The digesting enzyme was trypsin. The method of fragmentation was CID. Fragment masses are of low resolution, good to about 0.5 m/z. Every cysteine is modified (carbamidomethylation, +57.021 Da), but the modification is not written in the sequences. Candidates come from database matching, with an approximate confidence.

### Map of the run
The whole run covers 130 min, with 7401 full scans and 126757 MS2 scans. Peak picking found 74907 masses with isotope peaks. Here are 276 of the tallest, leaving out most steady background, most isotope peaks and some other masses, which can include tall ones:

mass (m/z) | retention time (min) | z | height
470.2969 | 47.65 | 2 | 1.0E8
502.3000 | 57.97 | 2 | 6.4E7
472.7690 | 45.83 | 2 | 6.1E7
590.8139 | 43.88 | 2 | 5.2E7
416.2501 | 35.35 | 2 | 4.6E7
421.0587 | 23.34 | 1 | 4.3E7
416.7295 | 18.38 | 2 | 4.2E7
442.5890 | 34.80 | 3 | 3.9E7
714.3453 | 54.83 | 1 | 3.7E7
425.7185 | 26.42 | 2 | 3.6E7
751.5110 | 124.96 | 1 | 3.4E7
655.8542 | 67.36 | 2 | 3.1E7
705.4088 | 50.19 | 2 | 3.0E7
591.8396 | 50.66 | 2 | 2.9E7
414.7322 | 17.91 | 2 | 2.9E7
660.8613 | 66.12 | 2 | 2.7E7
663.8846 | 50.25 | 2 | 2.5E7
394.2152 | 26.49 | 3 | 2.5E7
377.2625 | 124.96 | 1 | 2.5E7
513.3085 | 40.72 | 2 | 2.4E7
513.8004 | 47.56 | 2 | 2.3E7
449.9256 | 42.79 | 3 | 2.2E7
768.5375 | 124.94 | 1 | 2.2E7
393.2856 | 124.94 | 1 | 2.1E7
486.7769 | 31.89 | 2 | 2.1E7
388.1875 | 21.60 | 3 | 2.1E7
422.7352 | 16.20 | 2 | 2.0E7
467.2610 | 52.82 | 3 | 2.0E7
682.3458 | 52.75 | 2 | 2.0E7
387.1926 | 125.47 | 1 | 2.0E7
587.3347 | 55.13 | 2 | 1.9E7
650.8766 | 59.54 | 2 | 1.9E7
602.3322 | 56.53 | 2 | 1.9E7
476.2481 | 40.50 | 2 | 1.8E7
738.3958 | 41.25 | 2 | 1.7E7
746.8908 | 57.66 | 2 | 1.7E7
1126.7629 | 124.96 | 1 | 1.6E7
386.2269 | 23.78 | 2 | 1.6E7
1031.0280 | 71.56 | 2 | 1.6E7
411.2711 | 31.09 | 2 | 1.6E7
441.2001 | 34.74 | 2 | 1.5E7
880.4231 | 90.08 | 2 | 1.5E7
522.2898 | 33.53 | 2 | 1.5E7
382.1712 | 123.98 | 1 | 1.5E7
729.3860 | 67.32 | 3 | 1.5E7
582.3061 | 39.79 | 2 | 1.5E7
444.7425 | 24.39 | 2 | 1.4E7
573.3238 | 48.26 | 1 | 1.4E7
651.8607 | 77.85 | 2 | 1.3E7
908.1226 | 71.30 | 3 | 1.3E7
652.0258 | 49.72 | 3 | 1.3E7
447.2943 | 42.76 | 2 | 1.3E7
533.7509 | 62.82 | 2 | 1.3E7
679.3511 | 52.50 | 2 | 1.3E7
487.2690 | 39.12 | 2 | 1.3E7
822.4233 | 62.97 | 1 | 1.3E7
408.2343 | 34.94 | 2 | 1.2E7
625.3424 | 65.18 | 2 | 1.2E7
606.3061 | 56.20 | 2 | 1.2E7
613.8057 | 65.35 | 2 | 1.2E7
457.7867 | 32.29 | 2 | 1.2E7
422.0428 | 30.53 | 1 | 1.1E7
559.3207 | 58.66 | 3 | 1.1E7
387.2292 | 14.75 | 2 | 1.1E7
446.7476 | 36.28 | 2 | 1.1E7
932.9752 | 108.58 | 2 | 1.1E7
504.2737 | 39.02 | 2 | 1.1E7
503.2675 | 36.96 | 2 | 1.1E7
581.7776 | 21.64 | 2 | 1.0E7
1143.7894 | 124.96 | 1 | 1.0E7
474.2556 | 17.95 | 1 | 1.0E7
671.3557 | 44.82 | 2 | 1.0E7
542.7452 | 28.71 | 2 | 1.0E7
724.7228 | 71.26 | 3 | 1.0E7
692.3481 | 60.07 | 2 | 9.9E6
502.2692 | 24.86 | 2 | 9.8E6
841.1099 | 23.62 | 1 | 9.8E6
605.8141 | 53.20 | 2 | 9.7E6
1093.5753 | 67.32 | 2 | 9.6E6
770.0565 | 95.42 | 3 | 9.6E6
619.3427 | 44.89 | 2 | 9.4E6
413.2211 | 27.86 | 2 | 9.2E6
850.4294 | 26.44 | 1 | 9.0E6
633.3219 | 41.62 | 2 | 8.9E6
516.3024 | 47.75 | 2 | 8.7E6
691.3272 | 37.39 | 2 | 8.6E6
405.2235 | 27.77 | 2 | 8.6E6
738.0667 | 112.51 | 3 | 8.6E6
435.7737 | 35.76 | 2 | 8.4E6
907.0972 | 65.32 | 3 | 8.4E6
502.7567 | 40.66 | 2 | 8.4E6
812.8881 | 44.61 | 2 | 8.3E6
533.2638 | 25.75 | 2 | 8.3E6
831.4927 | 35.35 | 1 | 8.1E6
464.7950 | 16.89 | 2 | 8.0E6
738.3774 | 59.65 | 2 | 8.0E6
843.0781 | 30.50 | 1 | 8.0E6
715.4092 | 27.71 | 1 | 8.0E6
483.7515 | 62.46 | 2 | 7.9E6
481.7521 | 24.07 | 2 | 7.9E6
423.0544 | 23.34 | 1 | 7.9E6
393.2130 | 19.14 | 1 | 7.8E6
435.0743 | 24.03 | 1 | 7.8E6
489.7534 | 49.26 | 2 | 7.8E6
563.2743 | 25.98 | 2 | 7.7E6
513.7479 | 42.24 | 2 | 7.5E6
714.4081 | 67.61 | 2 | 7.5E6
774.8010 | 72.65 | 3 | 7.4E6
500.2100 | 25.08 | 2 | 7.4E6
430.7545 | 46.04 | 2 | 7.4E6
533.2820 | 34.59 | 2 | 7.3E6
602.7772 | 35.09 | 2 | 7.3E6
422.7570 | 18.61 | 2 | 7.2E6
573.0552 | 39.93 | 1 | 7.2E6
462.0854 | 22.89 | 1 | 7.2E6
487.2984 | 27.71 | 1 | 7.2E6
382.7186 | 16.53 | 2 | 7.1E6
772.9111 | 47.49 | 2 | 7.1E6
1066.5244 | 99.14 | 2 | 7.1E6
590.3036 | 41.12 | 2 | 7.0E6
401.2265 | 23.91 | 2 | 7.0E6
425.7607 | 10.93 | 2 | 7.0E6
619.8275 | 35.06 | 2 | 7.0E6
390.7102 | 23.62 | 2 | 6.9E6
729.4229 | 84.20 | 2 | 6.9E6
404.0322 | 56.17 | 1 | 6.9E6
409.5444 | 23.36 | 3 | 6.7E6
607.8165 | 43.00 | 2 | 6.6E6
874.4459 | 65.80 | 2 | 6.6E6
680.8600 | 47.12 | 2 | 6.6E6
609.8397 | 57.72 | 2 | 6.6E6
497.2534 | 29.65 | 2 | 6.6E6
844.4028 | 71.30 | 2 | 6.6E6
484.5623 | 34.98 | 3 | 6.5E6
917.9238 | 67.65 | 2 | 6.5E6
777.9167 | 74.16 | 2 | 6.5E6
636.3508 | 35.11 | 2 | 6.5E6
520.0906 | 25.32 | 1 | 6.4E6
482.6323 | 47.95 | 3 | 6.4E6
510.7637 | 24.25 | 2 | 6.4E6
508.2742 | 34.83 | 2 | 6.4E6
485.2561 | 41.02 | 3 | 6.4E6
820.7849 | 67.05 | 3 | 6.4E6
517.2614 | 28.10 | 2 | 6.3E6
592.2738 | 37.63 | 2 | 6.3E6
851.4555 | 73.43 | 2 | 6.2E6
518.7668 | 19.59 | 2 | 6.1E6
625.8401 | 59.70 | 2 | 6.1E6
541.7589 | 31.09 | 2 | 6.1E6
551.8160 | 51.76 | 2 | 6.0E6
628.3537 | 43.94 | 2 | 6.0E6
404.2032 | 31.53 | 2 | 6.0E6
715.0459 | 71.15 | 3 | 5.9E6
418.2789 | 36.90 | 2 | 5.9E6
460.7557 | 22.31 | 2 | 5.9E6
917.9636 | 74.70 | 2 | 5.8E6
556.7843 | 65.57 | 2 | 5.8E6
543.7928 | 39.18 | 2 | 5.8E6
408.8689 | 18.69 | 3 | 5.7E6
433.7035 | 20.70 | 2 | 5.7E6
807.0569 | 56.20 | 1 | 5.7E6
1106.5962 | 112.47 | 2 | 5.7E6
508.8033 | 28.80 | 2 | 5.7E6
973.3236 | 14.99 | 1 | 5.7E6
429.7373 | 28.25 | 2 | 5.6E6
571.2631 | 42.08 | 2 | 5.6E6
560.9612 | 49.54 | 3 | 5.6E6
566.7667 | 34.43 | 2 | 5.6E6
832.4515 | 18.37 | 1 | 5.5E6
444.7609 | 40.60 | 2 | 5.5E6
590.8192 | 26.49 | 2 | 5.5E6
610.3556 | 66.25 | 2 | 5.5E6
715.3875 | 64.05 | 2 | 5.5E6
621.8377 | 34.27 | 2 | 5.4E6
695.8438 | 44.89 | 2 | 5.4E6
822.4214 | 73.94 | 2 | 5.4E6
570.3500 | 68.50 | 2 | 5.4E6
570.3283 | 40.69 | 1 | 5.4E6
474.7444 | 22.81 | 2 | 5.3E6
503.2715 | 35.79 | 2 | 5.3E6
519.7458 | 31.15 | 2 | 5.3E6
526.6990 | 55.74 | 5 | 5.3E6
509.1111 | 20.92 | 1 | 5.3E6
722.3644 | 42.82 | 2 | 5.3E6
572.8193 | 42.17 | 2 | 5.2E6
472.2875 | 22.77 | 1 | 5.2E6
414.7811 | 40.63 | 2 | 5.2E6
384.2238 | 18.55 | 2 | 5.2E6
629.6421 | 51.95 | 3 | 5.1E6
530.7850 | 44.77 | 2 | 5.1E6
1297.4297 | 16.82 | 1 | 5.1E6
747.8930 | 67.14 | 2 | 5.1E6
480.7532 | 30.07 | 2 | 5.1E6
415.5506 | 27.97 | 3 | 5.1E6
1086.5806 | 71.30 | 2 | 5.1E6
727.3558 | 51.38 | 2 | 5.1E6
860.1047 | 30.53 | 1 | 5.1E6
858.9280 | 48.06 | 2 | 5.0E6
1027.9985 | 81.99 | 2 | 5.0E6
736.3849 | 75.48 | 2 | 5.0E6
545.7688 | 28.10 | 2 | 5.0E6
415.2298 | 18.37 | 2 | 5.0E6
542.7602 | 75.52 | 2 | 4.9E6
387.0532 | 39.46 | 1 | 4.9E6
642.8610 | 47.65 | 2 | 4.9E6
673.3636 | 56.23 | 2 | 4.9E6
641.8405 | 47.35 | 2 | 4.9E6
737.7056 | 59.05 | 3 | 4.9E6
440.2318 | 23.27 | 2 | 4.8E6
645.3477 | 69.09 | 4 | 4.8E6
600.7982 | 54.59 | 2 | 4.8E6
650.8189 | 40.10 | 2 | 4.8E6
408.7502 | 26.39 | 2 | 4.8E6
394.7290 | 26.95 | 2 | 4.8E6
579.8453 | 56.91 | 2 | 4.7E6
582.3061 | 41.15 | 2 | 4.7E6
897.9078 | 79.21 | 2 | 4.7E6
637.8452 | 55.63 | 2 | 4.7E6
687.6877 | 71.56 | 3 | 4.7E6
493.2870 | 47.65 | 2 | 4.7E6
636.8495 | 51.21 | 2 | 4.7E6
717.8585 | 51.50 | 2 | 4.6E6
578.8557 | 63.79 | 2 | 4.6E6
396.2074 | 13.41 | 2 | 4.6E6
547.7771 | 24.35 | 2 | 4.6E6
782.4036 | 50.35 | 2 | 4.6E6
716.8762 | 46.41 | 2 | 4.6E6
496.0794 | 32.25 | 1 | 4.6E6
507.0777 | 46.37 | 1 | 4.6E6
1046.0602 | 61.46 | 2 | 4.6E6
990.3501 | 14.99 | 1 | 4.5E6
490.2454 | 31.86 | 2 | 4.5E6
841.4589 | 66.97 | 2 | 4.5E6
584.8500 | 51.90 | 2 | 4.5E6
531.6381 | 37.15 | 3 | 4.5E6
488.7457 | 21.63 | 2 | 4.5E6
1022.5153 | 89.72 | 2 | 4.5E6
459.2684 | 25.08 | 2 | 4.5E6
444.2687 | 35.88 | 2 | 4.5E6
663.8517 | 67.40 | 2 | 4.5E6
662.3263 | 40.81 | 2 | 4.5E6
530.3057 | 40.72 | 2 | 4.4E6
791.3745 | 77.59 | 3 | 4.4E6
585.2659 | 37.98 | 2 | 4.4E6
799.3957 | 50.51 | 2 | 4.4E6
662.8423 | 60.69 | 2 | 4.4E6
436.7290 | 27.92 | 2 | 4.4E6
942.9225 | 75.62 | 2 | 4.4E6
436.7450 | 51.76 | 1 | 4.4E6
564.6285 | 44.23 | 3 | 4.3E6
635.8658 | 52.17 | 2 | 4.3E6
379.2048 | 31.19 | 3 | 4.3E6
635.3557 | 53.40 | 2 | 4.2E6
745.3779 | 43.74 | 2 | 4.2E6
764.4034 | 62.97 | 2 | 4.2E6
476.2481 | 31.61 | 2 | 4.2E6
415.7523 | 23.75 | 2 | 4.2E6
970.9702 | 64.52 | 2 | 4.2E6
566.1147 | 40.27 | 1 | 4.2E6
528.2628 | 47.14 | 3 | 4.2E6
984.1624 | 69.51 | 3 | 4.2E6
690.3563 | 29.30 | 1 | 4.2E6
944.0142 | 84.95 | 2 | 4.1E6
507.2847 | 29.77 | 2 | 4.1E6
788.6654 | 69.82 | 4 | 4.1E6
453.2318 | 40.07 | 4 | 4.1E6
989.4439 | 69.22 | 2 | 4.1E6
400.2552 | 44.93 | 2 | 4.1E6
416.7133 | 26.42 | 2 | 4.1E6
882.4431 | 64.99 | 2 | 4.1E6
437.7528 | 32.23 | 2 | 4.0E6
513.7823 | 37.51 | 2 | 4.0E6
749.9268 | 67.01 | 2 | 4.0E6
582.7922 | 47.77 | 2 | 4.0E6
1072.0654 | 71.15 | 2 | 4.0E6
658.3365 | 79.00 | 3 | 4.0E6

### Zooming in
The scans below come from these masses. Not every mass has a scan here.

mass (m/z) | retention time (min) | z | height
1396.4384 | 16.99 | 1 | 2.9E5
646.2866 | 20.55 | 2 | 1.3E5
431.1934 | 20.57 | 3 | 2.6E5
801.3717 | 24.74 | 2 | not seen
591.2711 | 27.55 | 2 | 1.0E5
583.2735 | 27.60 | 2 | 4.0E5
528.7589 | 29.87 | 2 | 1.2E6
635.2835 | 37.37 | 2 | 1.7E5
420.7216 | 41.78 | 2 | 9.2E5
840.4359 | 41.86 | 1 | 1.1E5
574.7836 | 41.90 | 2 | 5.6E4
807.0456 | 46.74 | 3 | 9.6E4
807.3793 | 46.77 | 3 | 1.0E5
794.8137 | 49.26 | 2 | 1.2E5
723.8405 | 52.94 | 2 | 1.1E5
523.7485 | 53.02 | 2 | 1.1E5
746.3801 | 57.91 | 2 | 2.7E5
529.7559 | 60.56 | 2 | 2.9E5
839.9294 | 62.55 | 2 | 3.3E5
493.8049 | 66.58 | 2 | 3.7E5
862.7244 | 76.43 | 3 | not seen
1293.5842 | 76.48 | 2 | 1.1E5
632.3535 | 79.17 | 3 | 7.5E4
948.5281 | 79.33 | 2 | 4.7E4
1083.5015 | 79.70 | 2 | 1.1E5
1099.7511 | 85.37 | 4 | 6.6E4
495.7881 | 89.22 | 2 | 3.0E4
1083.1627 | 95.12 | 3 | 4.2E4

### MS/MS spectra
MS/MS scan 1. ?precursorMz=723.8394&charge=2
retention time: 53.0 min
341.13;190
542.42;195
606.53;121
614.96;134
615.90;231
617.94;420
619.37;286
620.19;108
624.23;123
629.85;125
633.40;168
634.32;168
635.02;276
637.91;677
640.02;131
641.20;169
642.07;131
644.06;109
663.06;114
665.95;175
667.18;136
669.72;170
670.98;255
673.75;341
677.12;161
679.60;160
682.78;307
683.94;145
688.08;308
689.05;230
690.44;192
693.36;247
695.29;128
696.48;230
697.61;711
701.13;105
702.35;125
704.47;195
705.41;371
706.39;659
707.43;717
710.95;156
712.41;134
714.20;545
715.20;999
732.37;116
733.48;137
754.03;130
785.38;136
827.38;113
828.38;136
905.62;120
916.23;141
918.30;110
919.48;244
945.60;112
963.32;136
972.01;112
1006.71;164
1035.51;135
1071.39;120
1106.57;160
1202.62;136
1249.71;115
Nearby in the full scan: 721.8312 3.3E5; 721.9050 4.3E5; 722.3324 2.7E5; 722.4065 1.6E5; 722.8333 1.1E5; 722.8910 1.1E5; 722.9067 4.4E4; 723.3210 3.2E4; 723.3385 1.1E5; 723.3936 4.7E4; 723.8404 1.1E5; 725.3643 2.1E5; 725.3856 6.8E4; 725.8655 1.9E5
Ion assignments: 619.37 y5, 732.37 y6, 918.30 y8, 673.75 y12++, 827.38 b8, 1071.39 b10, 785.38 y7-H2O, 620.19 y5 iso1
Ranked matches: {"VDEALDALDEAER isolated at M+1": "90%"}

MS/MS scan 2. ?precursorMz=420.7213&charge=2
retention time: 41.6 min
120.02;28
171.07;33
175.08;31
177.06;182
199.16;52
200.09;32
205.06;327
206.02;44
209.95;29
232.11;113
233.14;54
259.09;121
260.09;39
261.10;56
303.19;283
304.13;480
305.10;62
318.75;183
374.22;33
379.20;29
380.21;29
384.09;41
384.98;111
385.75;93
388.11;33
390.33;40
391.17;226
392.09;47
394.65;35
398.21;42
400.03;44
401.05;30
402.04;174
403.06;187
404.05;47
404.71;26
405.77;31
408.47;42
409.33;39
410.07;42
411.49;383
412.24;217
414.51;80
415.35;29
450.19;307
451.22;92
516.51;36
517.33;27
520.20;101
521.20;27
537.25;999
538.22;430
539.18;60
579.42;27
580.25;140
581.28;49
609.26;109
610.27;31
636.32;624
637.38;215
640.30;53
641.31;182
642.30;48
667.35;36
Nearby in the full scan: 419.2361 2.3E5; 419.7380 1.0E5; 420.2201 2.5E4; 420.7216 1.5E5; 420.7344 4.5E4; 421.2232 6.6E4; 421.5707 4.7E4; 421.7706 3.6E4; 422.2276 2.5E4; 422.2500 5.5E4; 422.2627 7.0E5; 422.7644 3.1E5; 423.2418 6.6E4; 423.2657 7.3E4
Ion assignments: 175.08 y1, 232.11 y2, 303.19 y3, 450.19 y4, 537.25 y5, 636.32 y6, 318.75 y6++, 205.06 b2, 304.13 b3, 391.17 b4, 609.26 b6, 177.06 a2, 520.20 b5-H2O or y5-NH3, 411.49 p-H2O++, 120.02 F immonium, 392.09 b4 iso1, 451.22 y4 iso1, 610.27 b6 iso1, 637.38 y6 iso1
Ranked matches: {"GFVSFAGR": "99%"}

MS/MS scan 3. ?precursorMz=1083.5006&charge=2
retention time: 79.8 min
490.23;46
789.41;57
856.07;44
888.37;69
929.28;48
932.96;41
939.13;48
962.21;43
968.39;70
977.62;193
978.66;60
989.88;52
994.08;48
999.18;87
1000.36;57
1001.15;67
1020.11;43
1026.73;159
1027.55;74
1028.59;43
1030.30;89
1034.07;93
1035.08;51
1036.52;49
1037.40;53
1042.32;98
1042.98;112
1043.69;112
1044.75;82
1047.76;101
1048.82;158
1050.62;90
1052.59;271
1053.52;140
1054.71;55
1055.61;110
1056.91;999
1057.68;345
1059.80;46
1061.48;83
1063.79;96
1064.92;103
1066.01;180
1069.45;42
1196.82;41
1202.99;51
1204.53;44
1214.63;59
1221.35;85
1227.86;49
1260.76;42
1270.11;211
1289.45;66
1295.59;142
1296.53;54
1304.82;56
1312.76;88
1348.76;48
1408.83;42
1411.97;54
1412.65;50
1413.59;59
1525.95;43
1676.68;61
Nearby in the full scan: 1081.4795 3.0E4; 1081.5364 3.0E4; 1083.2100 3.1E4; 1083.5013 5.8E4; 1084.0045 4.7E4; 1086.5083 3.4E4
Ion assignments: 789.41 y7, 888.37 y8, 1295.59 y11, 1408.83 y12, 968.39 b8-H2O, 1296.53 y11 iso1
Ranked matches: {"QLEEEEIDEYVAEIEAEK": "60%", "something else": "40%"}

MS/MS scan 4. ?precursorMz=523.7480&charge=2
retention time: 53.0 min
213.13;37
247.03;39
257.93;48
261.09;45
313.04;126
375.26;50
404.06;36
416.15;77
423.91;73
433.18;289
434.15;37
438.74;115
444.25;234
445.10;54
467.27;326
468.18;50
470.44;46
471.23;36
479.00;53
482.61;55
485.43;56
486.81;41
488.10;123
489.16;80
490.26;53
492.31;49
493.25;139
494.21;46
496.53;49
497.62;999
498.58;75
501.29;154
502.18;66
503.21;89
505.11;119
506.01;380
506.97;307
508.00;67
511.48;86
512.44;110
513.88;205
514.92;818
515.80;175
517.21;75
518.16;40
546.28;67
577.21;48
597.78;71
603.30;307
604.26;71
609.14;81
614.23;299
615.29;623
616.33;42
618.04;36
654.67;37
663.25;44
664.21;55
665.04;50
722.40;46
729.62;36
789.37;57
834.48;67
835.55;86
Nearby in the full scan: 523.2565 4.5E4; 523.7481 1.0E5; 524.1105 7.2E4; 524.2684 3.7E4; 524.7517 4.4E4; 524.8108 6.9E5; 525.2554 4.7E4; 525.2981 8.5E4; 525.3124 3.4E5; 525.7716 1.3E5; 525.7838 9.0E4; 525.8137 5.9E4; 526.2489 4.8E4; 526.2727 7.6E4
Ion assignments: none made
Ranked matches: no peptide assigned

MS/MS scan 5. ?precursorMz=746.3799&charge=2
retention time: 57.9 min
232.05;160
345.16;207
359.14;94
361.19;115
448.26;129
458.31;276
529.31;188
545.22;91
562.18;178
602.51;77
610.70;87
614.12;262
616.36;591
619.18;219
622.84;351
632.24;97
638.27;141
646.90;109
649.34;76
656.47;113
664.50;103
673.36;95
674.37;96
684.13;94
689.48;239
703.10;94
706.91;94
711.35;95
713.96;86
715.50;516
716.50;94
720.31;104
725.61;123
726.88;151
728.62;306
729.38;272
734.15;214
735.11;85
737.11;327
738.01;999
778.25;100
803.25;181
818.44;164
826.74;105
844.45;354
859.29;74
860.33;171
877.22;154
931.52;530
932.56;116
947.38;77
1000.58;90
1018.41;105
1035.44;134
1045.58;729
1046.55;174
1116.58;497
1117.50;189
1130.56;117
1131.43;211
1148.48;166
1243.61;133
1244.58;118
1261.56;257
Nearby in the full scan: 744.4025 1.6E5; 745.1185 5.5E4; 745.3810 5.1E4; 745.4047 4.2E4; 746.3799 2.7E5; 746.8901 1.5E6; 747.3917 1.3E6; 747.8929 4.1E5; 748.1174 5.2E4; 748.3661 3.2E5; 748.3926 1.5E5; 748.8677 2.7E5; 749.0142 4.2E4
Ion assignments: 361.19 y3, 545.22 y5, 602.51 y6, 689.48 y7, 345.16 y7++, 818.44 y8, 931.52 y9, 1046.55 y10, 638.27 y13++, 674.37 b7, 803.25 b8, 947.38 b10, 1018.41 b11, 1131.43 b12, 737.11 p-H2O++, 932.56 y9 iso1
Ranked matches: {"DTSAADLESGALTLK": "98%"}

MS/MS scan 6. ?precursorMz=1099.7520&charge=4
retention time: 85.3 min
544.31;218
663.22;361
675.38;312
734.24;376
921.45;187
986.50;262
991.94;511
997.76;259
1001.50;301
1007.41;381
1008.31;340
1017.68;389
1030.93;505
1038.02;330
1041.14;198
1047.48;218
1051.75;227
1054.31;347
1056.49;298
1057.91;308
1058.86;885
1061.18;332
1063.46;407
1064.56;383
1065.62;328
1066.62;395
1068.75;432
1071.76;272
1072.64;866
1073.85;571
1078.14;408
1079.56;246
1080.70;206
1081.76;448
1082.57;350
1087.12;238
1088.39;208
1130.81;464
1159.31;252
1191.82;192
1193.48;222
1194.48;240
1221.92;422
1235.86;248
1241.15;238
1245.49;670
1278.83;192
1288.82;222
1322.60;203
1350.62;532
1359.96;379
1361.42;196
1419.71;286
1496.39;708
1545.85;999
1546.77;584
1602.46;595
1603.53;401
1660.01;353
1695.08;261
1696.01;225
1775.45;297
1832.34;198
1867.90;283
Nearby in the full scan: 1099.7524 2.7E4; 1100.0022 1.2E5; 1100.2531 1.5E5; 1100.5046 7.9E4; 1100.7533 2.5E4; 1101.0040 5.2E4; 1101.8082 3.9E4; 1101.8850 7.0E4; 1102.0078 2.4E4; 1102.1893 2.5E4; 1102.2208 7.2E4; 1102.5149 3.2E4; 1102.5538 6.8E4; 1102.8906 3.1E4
Ion assignments: 663.22 y6, 734.24 y7, 1007.41 y9, 1078.14 y10, 1193.48 y11, 986.50 y27+++, 1241.15 y34+++, 1278.83 y35+++, 675.38 b6, 1359.96 b24++, 1496.39 b27++, 997.76 b27+++, 1545.85 b28++, 1030.93 b28+++, 1602.46 b29++, 1068.75 b29+++, 1660.01 b30++, 1695.08 b31++, 1130.81 b31+++, 1775.45 b32++, 544.31 b5-H2O
Ranked matches: {"[Acetyl]-AAETFLFTSESVNEGHPDKLCDQVSDAVLDACLAQDADSK": "90%"}

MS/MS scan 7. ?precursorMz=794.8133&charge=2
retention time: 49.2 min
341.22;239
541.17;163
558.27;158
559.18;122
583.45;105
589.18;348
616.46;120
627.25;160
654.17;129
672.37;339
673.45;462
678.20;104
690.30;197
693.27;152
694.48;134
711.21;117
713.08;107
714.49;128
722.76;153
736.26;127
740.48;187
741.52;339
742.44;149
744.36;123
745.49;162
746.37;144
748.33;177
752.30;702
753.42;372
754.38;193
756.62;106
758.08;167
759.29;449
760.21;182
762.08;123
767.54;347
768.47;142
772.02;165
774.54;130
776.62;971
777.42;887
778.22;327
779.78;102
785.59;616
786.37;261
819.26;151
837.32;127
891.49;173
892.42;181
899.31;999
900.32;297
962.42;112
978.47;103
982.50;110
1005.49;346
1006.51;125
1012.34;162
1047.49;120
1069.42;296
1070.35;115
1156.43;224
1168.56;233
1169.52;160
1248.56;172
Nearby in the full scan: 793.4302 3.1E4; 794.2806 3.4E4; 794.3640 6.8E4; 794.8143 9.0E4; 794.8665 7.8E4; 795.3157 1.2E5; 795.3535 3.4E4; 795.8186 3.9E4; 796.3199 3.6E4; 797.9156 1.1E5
Ion assignments: 589.18 y5, 752.30 y6, 899.31 y7, 1012.34 y8, 1069.42 y9, 1156.43 y10, 690.30 b7, 837.32 b8, 819.26 b8-H2O, 785.59 p-H2O++, 753.42 y6 iso1, 900.32 y7 iso1, 1070.35 y9 iso1
Ranked matches: {"EDSTSGLFYDCSAH": "99%"}

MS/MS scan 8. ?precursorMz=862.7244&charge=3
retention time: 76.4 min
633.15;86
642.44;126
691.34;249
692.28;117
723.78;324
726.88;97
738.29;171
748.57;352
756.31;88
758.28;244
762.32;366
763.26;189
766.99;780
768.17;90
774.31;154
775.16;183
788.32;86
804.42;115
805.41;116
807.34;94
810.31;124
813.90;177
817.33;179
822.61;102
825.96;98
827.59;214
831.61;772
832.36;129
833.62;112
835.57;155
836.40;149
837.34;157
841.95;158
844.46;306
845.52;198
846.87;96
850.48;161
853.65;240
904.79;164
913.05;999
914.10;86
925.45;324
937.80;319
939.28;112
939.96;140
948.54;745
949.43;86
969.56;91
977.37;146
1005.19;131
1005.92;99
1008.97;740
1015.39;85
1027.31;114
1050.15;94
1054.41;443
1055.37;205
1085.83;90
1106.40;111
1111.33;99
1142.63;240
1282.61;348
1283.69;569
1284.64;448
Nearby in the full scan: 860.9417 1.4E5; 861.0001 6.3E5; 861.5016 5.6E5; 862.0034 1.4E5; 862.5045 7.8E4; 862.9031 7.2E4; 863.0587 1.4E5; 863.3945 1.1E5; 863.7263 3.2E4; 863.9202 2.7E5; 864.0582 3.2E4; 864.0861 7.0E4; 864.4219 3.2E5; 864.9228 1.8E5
Ion assignments: 774.31 y6, 738.29 y12++, 766.99 y13++, 831.61 y14++, 913.05 y15++, 948.54 y16++, 1005.19 y17++, 691.34 b6, 762.32 b7, 925.45 b8, 1054.41 b9, 850.48 b15++, 1142.63 b20++, 756.31 y6-H2O, 692.28 b6 iso1, 763.26 b7 iso1, 1055.37 b9 iso1
Ranked matches: {"LGEDYIAYEGPDFNDLDENLQR": "90%"}

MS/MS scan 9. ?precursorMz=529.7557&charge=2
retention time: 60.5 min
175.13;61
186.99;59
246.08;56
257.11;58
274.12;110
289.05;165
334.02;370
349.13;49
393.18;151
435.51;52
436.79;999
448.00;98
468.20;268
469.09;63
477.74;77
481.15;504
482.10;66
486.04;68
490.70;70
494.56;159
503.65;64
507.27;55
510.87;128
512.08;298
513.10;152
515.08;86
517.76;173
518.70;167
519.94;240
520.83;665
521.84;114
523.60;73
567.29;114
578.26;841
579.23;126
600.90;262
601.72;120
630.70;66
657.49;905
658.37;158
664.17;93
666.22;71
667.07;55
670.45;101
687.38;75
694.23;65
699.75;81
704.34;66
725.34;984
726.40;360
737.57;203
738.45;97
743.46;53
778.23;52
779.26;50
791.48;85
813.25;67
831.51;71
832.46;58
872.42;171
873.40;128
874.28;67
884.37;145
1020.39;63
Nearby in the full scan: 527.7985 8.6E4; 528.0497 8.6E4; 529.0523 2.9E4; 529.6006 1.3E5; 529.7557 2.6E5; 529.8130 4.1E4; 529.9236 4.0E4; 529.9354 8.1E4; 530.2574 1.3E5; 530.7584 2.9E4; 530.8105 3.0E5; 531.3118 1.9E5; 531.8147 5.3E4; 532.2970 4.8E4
Ion assignments: 175.13 y1, 246.08 y2, 393.18 y3, 578.26 y5, 725.34 y6, 872.42 y7, 436.79 y7++, 186.99 b2, 334.02 b3, 481.15 b4, 666.22 b6, 813.25 b7, 884.37 b8, 520.83 p-H2O++, 482.10 b4 iso1, 579.23 y5 iso1, 726.40 y6 iso1
Ranked matches: {"DAFFGQFAR": "99%"}

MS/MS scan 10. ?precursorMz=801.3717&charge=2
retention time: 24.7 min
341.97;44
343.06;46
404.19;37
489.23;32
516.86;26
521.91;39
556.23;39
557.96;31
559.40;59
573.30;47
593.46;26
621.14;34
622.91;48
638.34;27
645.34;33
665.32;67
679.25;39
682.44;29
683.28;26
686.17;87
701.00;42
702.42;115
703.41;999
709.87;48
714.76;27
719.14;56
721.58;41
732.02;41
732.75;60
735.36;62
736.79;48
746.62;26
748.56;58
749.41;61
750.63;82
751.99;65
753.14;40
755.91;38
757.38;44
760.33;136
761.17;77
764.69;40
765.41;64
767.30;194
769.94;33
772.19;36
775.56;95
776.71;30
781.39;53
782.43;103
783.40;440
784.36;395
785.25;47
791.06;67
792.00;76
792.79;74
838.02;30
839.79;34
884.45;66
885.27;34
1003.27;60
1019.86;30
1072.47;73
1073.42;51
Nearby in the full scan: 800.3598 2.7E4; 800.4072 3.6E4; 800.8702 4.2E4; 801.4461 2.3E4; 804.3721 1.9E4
Ion assignments: 404.19 y3, 682.44 y5, 884.45 y7, 1072.47 y9, 885.27 y7 iso1, 1073.42 y9 iso1
Ranked matches: {"SAIEQSTSDYDKEK isolated at M+1": "75%", "something else": "25%"}

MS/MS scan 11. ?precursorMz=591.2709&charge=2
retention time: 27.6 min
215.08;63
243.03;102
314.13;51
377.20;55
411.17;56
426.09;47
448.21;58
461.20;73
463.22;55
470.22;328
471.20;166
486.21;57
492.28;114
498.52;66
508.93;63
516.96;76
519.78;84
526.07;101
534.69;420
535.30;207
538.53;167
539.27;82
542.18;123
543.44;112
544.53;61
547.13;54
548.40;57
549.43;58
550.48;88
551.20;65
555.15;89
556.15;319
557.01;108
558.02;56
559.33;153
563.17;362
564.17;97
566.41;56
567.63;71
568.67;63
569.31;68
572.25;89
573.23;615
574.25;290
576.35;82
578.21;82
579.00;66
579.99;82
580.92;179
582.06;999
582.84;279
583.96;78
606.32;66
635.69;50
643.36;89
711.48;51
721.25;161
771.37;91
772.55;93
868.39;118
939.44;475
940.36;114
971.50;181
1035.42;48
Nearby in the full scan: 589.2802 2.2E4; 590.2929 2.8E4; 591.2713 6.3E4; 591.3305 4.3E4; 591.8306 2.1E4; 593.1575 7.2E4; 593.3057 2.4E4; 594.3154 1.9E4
Ion assignments: 448.21 y4, 535.30 y5, 606.32 y6, 721.25 y7, 868.39 y8, 939.44 y9, 470.22 y9++, 534.69 y10++, 243.03 b2, 314.13 b3, 461.20 b4, 576.35 b5, 1035.42 b10, 215.08 a2, 582.06 p-H2O++, 940.36 y9 iso1
Ranked matches: {"LEAM[Oxidation]DASTAEK": "99%"}

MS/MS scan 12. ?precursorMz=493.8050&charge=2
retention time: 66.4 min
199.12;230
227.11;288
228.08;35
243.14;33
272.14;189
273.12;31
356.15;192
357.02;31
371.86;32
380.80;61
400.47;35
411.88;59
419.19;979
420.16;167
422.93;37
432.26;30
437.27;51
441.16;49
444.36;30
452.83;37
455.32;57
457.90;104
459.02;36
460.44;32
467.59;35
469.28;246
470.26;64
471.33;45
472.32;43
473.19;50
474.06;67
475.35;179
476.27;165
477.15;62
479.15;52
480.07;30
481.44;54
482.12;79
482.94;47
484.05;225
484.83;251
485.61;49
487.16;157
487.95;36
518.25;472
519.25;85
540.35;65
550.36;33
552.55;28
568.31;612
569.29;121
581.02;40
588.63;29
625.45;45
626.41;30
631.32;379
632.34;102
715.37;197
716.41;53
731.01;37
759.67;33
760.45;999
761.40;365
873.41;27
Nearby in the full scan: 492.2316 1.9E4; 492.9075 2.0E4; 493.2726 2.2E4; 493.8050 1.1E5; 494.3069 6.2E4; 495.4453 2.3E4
Ion assignments: 272.14 y2, 419.19 y3, 518.25 y4, 631.32 y5, 760.45 y6, 873.41 y7, 227.11 b2, 356.15 b3, 469.28 b4, 568.31 b5, 715.37 b6, 550.36 b5-H2O, 199.12 a2, 540.35 a5, 484.83 p-H2O++, 357.02 b3 iso1, 420.16 y3 iso1, 470.26 b4 iso1, 519.25 y4 iso1, 569.29 b5 iso1, 632.34 y5 iso1, 716.41 b6 iso1, 761.40 y6 iso1
Ranked matches: {"LLELVFPR": "99%"}

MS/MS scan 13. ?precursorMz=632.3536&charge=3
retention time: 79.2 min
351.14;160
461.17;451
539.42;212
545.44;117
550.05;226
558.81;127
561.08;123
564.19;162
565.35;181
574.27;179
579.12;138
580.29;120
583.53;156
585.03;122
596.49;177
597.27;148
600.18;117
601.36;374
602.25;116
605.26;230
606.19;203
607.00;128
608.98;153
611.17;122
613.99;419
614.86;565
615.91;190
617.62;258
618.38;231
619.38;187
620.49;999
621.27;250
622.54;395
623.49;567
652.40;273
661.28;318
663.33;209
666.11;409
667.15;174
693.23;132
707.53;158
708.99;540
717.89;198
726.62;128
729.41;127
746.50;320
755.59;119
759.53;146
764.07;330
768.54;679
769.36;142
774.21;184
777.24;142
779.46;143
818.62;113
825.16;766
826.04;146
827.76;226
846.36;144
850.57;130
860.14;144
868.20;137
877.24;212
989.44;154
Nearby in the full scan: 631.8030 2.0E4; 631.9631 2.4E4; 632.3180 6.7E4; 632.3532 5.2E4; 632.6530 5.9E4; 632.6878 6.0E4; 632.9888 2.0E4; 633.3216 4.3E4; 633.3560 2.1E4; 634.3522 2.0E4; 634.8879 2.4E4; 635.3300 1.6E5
Ion assignments: 351.14 y3, 565.35 y5, 779.46 y7, 850.57 y8, 726.62 y15++, 777.24 y16++, 827.76 y17++, 877.24 y18++, 545.44 b6, 729.41 b8, 558.81 b13++, 666.11 b15++, 846.36 b18++, 764.07 b17-H2O++
Ranked matches: {"AAVTTTLAGSTAALTTLFGK": "99%"}

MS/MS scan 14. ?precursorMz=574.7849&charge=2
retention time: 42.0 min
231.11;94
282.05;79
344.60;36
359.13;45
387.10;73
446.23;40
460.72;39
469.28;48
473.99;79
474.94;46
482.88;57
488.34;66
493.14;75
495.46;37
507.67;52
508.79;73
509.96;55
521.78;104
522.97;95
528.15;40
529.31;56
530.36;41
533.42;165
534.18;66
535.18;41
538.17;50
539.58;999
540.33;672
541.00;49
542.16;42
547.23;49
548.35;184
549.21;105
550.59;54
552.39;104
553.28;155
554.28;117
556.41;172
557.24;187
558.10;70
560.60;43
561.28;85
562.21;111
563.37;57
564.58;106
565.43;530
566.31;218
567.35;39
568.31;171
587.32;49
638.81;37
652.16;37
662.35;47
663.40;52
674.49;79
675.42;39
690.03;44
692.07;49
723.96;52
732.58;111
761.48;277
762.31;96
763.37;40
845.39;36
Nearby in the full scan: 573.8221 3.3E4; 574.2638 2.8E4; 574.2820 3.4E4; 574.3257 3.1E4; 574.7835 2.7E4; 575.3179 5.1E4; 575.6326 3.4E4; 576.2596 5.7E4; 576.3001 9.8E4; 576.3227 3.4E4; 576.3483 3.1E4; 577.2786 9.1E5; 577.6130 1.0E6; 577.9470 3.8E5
Ion assignments: 561.28 y5, 674.49 y6, 761.48 y7, 387.10 b4, 587.32 b6, 359.13 a4, 565.43 p-H2O++, 675.42 y6 iso1, 762.31 y7 iso1
Ranked matches: {"GDDVSLDTGLR isolated at M+1": "60%", "something else": "40%"}

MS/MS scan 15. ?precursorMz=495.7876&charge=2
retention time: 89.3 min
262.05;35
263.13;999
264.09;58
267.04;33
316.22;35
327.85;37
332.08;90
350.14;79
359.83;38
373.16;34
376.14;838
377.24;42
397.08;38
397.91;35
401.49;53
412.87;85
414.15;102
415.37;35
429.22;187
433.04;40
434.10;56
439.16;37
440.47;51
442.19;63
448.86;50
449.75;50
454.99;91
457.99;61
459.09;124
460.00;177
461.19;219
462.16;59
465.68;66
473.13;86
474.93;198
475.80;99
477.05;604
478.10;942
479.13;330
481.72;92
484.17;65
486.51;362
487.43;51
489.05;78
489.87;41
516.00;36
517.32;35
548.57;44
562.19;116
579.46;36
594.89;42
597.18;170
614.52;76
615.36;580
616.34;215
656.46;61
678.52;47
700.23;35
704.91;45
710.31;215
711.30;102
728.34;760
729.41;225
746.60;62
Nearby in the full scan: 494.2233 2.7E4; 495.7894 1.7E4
Ion assignments: 263.13 y2, 376.14 y3, 562.19 y5, 316.22 b3, 429.22 b4, 615.36 b6, 728.34 b7, 597.18 b6-H2O, 710.31 b7-H2O, 486.51 p-H2O++, 377.24 y3 iso1, 616.34 b6 iso1, 711.30 b7-H2O iso1, 729.41 b7 iso1
Ranked matches: {"IMAISVIPF": "98%"}

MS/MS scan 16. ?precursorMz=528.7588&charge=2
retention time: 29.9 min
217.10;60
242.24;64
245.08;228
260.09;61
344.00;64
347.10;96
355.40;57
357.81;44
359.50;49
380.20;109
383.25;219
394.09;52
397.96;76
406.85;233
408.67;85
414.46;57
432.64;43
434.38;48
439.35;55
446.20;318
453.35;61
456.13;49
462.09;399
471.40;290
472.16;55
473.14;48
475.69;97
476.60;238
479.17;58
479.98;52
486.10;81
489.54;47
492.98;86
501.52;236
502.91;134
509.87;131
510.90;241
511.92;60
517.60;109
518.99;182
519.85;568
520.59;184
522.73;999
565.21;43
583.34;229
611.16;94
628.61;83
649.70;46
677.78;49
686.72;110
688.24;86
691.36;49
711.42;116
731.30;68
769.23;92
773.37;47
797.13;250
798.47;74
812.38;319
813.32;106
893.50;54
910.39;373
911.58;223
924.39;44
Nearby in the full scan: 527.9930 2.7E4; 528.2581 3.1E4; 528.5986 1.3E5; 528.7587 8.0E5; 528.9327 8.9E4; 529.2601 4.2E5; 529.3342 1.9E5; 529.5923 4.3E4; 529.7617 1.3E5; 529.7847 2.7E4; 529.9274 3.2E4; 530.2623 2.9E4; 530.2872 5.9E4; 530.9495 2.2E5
Ion assignments: 260.09 y2, 446.20 y3, 583.34 y4, 711.42 y5, 812.38 y6, 406.85 y6++, 471.40 y7++, 245.08 b2, 611.16 b5, 910.39 b7, 242.24 y2-H2O, 924.39 y7-NH3, 456.13 b4-H2O, 217.10 a2, 519.85 p-H2O++, 813.32 y6 iso1, 911.58 b7 iso1
Ranked matches: {"DETQHWLK": "99%"}

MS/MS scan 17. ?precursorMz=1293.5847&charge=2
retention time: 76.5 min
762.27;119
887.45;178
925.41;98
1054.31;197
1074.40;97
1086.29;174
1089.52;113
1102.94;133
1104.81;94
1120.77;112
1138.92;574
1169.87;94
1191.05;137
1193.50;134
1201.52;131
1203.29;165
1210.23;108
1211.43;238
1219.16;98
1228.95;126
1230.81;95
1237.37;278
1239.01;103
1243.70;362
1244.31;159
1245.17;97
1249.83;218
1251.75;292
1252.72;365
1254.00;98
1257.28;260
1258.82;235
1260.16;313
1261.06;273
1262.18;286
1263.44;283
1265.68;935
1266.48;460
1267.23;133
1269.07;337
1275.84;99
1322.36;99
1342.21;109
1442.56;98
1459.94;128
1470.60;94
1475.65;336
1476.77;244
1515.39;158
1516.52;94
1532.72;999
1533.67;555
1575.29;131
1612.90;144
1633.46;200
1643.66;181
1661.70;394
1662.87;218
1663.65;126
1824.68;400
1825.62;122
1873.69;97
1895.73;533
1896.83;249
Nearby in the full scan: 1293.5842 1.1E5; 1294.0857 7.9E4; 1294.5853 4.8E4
Same neutral mass as scan 8, at another charge and at about the same time. Shared peaks include that scan's b7, b8 and b9.
Ion assignments: 887.45 y7, 1263.44 y10, 1475.65 y12, 1532.72 y13, 1661.70 y14, 1824.68 y15, 1895.73 y16, 762.27 b7, 925.41 b8, 1054.31 b9, 1470.60 b13, 1643.66 y14-H2O, 1476.77 y12 iso1, 1533.67 y13 iso1, 1662.87 y14 iso1, 1825.62 y15 iso1, 1896.83 y16 iso1
Ranked matches: {"LGEDYIAYEGPDFNDLDENLQR": "90%"}

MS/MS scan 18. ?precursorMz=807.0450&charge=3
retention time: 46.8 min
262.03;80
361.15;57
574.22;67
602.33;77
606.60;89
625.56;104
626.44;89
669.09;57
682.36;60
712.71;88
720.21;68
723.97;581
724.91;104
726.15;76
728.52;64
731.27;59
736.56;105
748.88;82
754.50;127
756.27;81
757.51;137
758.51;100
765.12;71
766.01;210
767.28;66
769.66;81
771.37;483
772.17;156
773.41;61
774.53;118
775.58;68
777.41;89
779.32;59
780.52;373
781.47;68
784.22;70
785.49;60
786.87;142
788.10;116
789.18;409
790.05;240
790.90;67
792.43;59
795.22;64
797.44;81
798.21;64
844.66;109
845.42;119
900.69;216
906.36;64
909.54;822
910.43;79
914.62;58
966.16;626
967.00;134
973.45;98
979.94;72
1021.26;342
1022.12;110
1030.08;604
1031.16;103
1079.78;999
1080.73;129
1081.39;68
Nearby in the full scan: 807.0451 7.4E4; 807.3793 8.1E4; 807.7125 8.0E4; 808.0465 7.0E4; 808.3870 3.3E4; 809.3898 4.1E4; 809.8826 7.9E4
Ion assignments: 723.97 y13++, 780.52 y14++, 966.16 y17++, 1030.08 y18++, 1079.78 y19++, 720.21 y19+++, 262.03 b2, 361.15 b3, 731.27 b6, 973.45 b8, 909.54 y16++ or b16++
Ranked matches: {"TCVQIEEIPEDNTAGCDAIRK": "90%"}

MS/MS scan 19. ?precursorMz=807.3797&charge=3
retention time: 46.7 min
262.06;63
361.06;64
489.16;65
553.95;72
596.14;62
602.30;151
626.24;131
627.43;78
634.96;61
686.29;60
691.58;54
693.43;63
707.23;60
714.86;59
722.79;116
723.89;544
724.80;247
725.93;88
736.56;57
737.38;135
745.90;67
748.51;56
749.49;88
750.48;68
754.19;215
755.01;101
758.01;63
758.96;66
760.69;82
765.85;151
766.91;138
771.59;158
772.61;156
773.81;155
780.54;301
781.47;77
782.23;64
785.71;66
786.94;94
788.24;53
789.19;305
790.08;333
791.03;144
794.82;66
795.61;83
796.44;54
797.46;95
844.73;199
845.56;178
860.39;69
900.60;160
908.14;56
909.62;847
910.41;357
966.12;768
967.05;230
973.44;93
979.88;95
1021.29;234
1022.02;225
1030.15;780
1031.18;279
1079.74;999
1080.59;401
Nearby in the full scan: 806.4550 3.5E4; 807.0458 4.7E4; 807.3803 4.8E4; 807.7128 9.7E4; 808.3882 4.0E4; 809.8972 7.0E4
Ion assignments: 723.89 y13++, 780.54 y14++, 844.73 y15++, 966.12 y17++, 1030.15 y18++, 1079.74 y19++, 262.06 b2, 361.06 b3, 489.16 b4, 860.39 b7, 973.44 b8, 771.59 y14-H2O++, 602.30 y5 or b5, 900.60 b16-H2O++ or y16-H2O++, 909.62 y16++ or b16++
Ranked matches: {"TCVQIEEIPEDNTAGCDAIRK isolated at M+1": "90%"}

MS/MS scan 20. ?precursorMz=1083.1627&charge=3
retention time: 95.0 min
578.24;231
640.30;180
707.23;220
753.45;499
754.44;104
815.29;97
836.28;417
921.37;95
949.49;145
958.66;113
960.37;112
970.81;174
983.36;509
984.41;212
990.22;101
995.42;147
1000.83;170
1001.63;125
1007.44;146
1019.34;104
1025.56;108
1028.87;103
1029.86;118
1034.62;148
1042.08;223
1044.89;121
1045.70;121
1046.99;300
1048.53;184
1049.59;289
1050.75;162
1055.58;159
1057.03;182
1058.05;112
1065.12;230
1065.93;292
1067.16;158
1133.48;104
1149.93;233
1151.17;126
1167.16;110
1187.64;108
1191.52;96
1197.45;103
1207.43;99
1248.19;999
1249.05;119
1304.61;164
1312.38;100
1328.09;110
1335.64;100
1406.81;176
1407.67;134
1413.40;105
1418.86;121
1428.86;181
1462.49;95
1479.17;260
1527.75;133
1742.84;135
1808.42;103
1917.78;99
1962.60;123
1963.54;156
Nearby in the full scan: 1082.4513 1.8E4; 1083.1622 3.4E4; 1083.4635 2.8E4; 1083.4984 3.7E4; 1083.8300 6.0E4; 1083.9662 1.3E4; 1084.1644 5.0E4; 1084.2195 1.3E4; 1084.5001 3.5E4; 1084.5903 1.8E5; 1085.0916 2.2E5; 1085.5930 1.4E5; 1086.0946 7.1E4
Ion assignments: 578.24 y4, 707.23 y5, 836.28 y6, 983.36 y7, 1197.45 y9, 1312.38 y10, 921.37 y15++, 970.81 y16++, 1028.87 y17++, 1057.03 y18++, 1149.93 y20++, 1248.19 y22++, 1304.61 y23++, 1418.86 y25++, 640.30 b7, 753.45 b8, 949.49 b10, 1406.81 b15, 1133.48 b23++, 1335.64 b26++, 1428.86 b27++, 754.44 b8 iso1, 984.41 y7 iso1, 1407.67 b15 iso1
Ranked matches: {"ALGAVEVLPVGEGDVDEGDLDDVFEEWCGR": "90%"}

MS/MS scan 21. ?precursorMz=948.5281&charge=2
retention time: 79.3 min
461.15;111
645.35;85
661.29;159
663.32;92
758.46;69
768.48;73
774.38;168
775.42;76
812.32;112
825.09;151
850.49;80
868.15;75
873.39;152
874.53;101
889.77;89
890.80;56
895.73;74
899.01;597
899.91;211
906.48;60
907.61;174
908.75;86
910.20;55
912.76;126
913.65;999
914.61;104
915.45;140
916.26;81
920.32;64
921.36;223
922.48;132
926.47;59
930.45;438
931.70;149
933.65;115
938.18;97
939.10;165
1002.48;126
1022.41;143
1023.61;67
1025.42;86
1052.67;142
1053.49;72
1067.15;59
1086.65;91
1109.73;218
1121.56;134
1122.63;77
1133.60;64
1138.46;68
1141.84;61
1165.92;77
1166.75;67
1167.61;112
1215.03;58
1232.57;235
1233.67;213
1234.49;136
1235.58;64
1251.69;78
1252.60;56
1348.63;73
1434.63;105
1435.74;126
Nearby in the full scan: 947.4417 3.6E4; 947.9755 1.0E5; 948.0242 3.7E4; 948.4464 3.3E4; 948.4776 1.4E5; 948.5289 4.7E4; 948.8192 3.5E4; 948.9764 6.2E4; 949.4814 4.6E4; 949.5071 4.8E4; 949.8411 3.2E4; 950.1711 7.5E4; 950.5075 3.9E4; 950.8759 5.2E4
Ion assignments: 850.49 y8, 921.36 y9, 1022.41 y10, 1109.73 y11, 873.39 b10, 1434.63 y15-NH3, 758.46 a9, 939.10 p-H2O++, 874.53 b10 iso1, 922.48 y9 iso1
Ranked matches: {"AAVTTTLAGSTAALTTLFGK isolated at M+1": "60%", "MAWVRFFSLLGTVIAGK": "10%", "something else": "30%"}

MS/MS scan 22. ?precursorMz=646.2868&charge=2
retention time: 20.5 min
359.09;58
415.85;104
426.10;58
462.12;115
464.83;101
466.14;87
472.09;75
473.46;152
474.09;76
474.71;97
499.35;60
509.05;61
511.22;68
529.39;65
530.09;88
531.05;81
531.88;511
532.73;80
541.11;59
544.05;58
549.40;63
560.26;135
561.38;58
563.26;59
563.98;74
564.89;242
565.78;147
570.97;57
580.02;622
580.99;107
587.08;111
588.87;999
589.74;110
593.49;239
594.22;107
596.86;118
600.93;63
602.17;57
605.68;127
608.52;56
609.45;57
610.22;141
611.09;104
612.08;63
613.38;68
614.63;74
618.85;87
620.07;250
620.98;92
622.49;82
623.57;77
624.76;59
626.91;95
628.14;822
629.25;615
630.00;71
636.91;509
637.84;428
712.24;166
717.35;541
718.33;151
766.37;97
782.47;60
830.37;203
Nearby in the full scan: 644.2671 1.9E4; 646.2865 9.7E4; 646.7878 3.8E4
Ion assignments: 466.14 y3, 717.35 y5, 359.09 y5++, 830.37 y6, 415.85 y6++, 560.26 y9++, 588.87 y10++, 462.12 b5, 712.24 b7, 563.26 y4-NH3, 636.91 p-H2O++, 718.33 y5 iso1
Ranked matches: {"DGSSDIHNYQR": "99%"}

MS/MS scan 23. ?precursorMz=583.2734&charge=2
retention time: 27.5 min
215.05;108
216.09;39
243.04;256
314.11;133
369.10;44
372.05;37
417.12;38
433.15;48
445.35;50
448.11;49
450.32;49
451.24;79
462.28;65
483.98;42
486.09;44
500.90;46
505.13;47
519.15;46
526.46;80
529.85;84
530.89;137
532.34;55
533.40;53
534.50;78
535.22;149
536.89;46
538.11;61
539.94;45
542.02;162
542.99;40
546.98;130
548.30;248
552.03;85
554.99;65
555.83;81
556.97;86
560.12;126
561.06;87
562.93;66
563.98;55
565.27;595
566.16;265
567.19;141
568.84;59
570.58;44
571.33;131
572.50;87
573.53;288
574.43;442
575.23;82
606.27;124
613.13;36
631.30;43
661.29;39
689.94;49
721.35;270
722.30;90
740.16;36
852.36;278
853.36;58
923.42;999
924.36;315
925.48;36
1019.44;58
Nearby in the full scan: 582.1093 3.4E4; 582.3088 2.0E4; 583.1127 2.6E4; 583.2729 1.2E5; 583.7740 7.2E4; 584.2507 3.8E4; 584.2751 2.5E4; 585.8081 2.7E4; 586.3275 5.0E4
Against scan 11, the neutral mass is about 15.99 Da lighter. Recurring here: scan 11's b2, b3, y4, y5, y6 and y7. Moved by the same mass, divided by the ion's charge: scan 11's b5 to 560.12, b10 to 1019.44, y8 to 852.36, y9 to 923.42, y9++ to 462.28.
Ion assignments: 448.11 y4, 535.22 y5, 606.27 y6, 721.35 y7, 852.36 y8, 923.42 y9, 462.28 y9++, 243.04 b2, 314.11 b3, 560.12 b5, 631.30 b6, 1019.44 b10, 613.13 b6-H2O, 215.05 a2, 417.12 a4, 574.43 p-H2O++, 722.30 y7 iso1, 853.36 y8 iso1, 924.36 y9 iso1
Ranked matches: {"LEAMDASTAEK": "99%"}

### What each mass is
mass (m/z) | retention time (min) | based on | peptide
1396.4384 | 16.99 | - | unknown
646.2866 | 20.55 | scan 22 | DGSSDIHNYQR
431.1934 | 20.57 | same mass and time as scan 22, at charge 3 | DGSSDIHNYQR
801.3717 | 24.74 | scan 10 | SAIEQSTSDYDKEK isolated at M+1 (uncertain)
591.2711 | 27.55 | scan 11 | LEAM[Oxidation]DASTAEK
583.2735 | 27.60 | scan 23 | LEAMDASTAEK
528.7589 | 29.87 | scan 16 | DETQHWLK
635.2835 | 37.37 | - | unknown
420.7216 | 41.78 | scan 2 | GFVSFAGR
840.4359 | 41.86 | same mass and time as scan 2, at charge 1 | GFVSFAGR
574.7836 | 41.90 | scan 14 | GDDVSLDTGLR isolated at M+1 (uncertain)
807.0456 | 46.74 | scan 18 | TCVQIEEIPEDNTAGCDAIRK
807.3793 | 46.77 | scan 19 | TCVQIEEIPEDNTAGCDAIRK isolated at M+1
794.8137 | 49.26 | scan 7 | EDSTSGLFYDCSAH
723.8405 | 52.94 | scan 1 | VDEALDALDEAER isolated at M+1
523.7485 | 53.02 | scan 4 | unknown
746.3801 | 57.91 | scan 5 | DTSAADLESGALTLK
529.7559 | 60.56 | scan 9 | DAFFGQFAR
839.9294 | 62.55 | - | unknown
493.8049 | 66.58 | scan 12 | LLELVFPR
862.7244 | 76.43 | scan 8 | LGEDYIAYEGPDFNDLDENLQR
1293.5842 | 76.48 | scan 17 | LGEDYIAYEGPDFNDLDENLQR
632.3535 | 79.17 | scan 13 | AAVTTTLAGSTAALTTLFGK
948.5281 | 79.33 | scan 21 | AAVTTTLAGSTAALTTLFGK isolated at M+1 (uncertain)
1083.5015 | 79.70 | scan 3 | QLEEEEIDEYVAEIEAEK (uncertain)
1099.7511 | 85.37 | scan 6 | [Acetyl]-AAETFLFTSESVNEGHPDKLCDQVSDAVLDACLAQDADSK
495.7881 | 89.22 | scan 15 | IMAISVIPF
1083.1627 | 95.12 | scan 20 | ALGAVEVLPVGEGDVDEGDLDDVFEEWCGR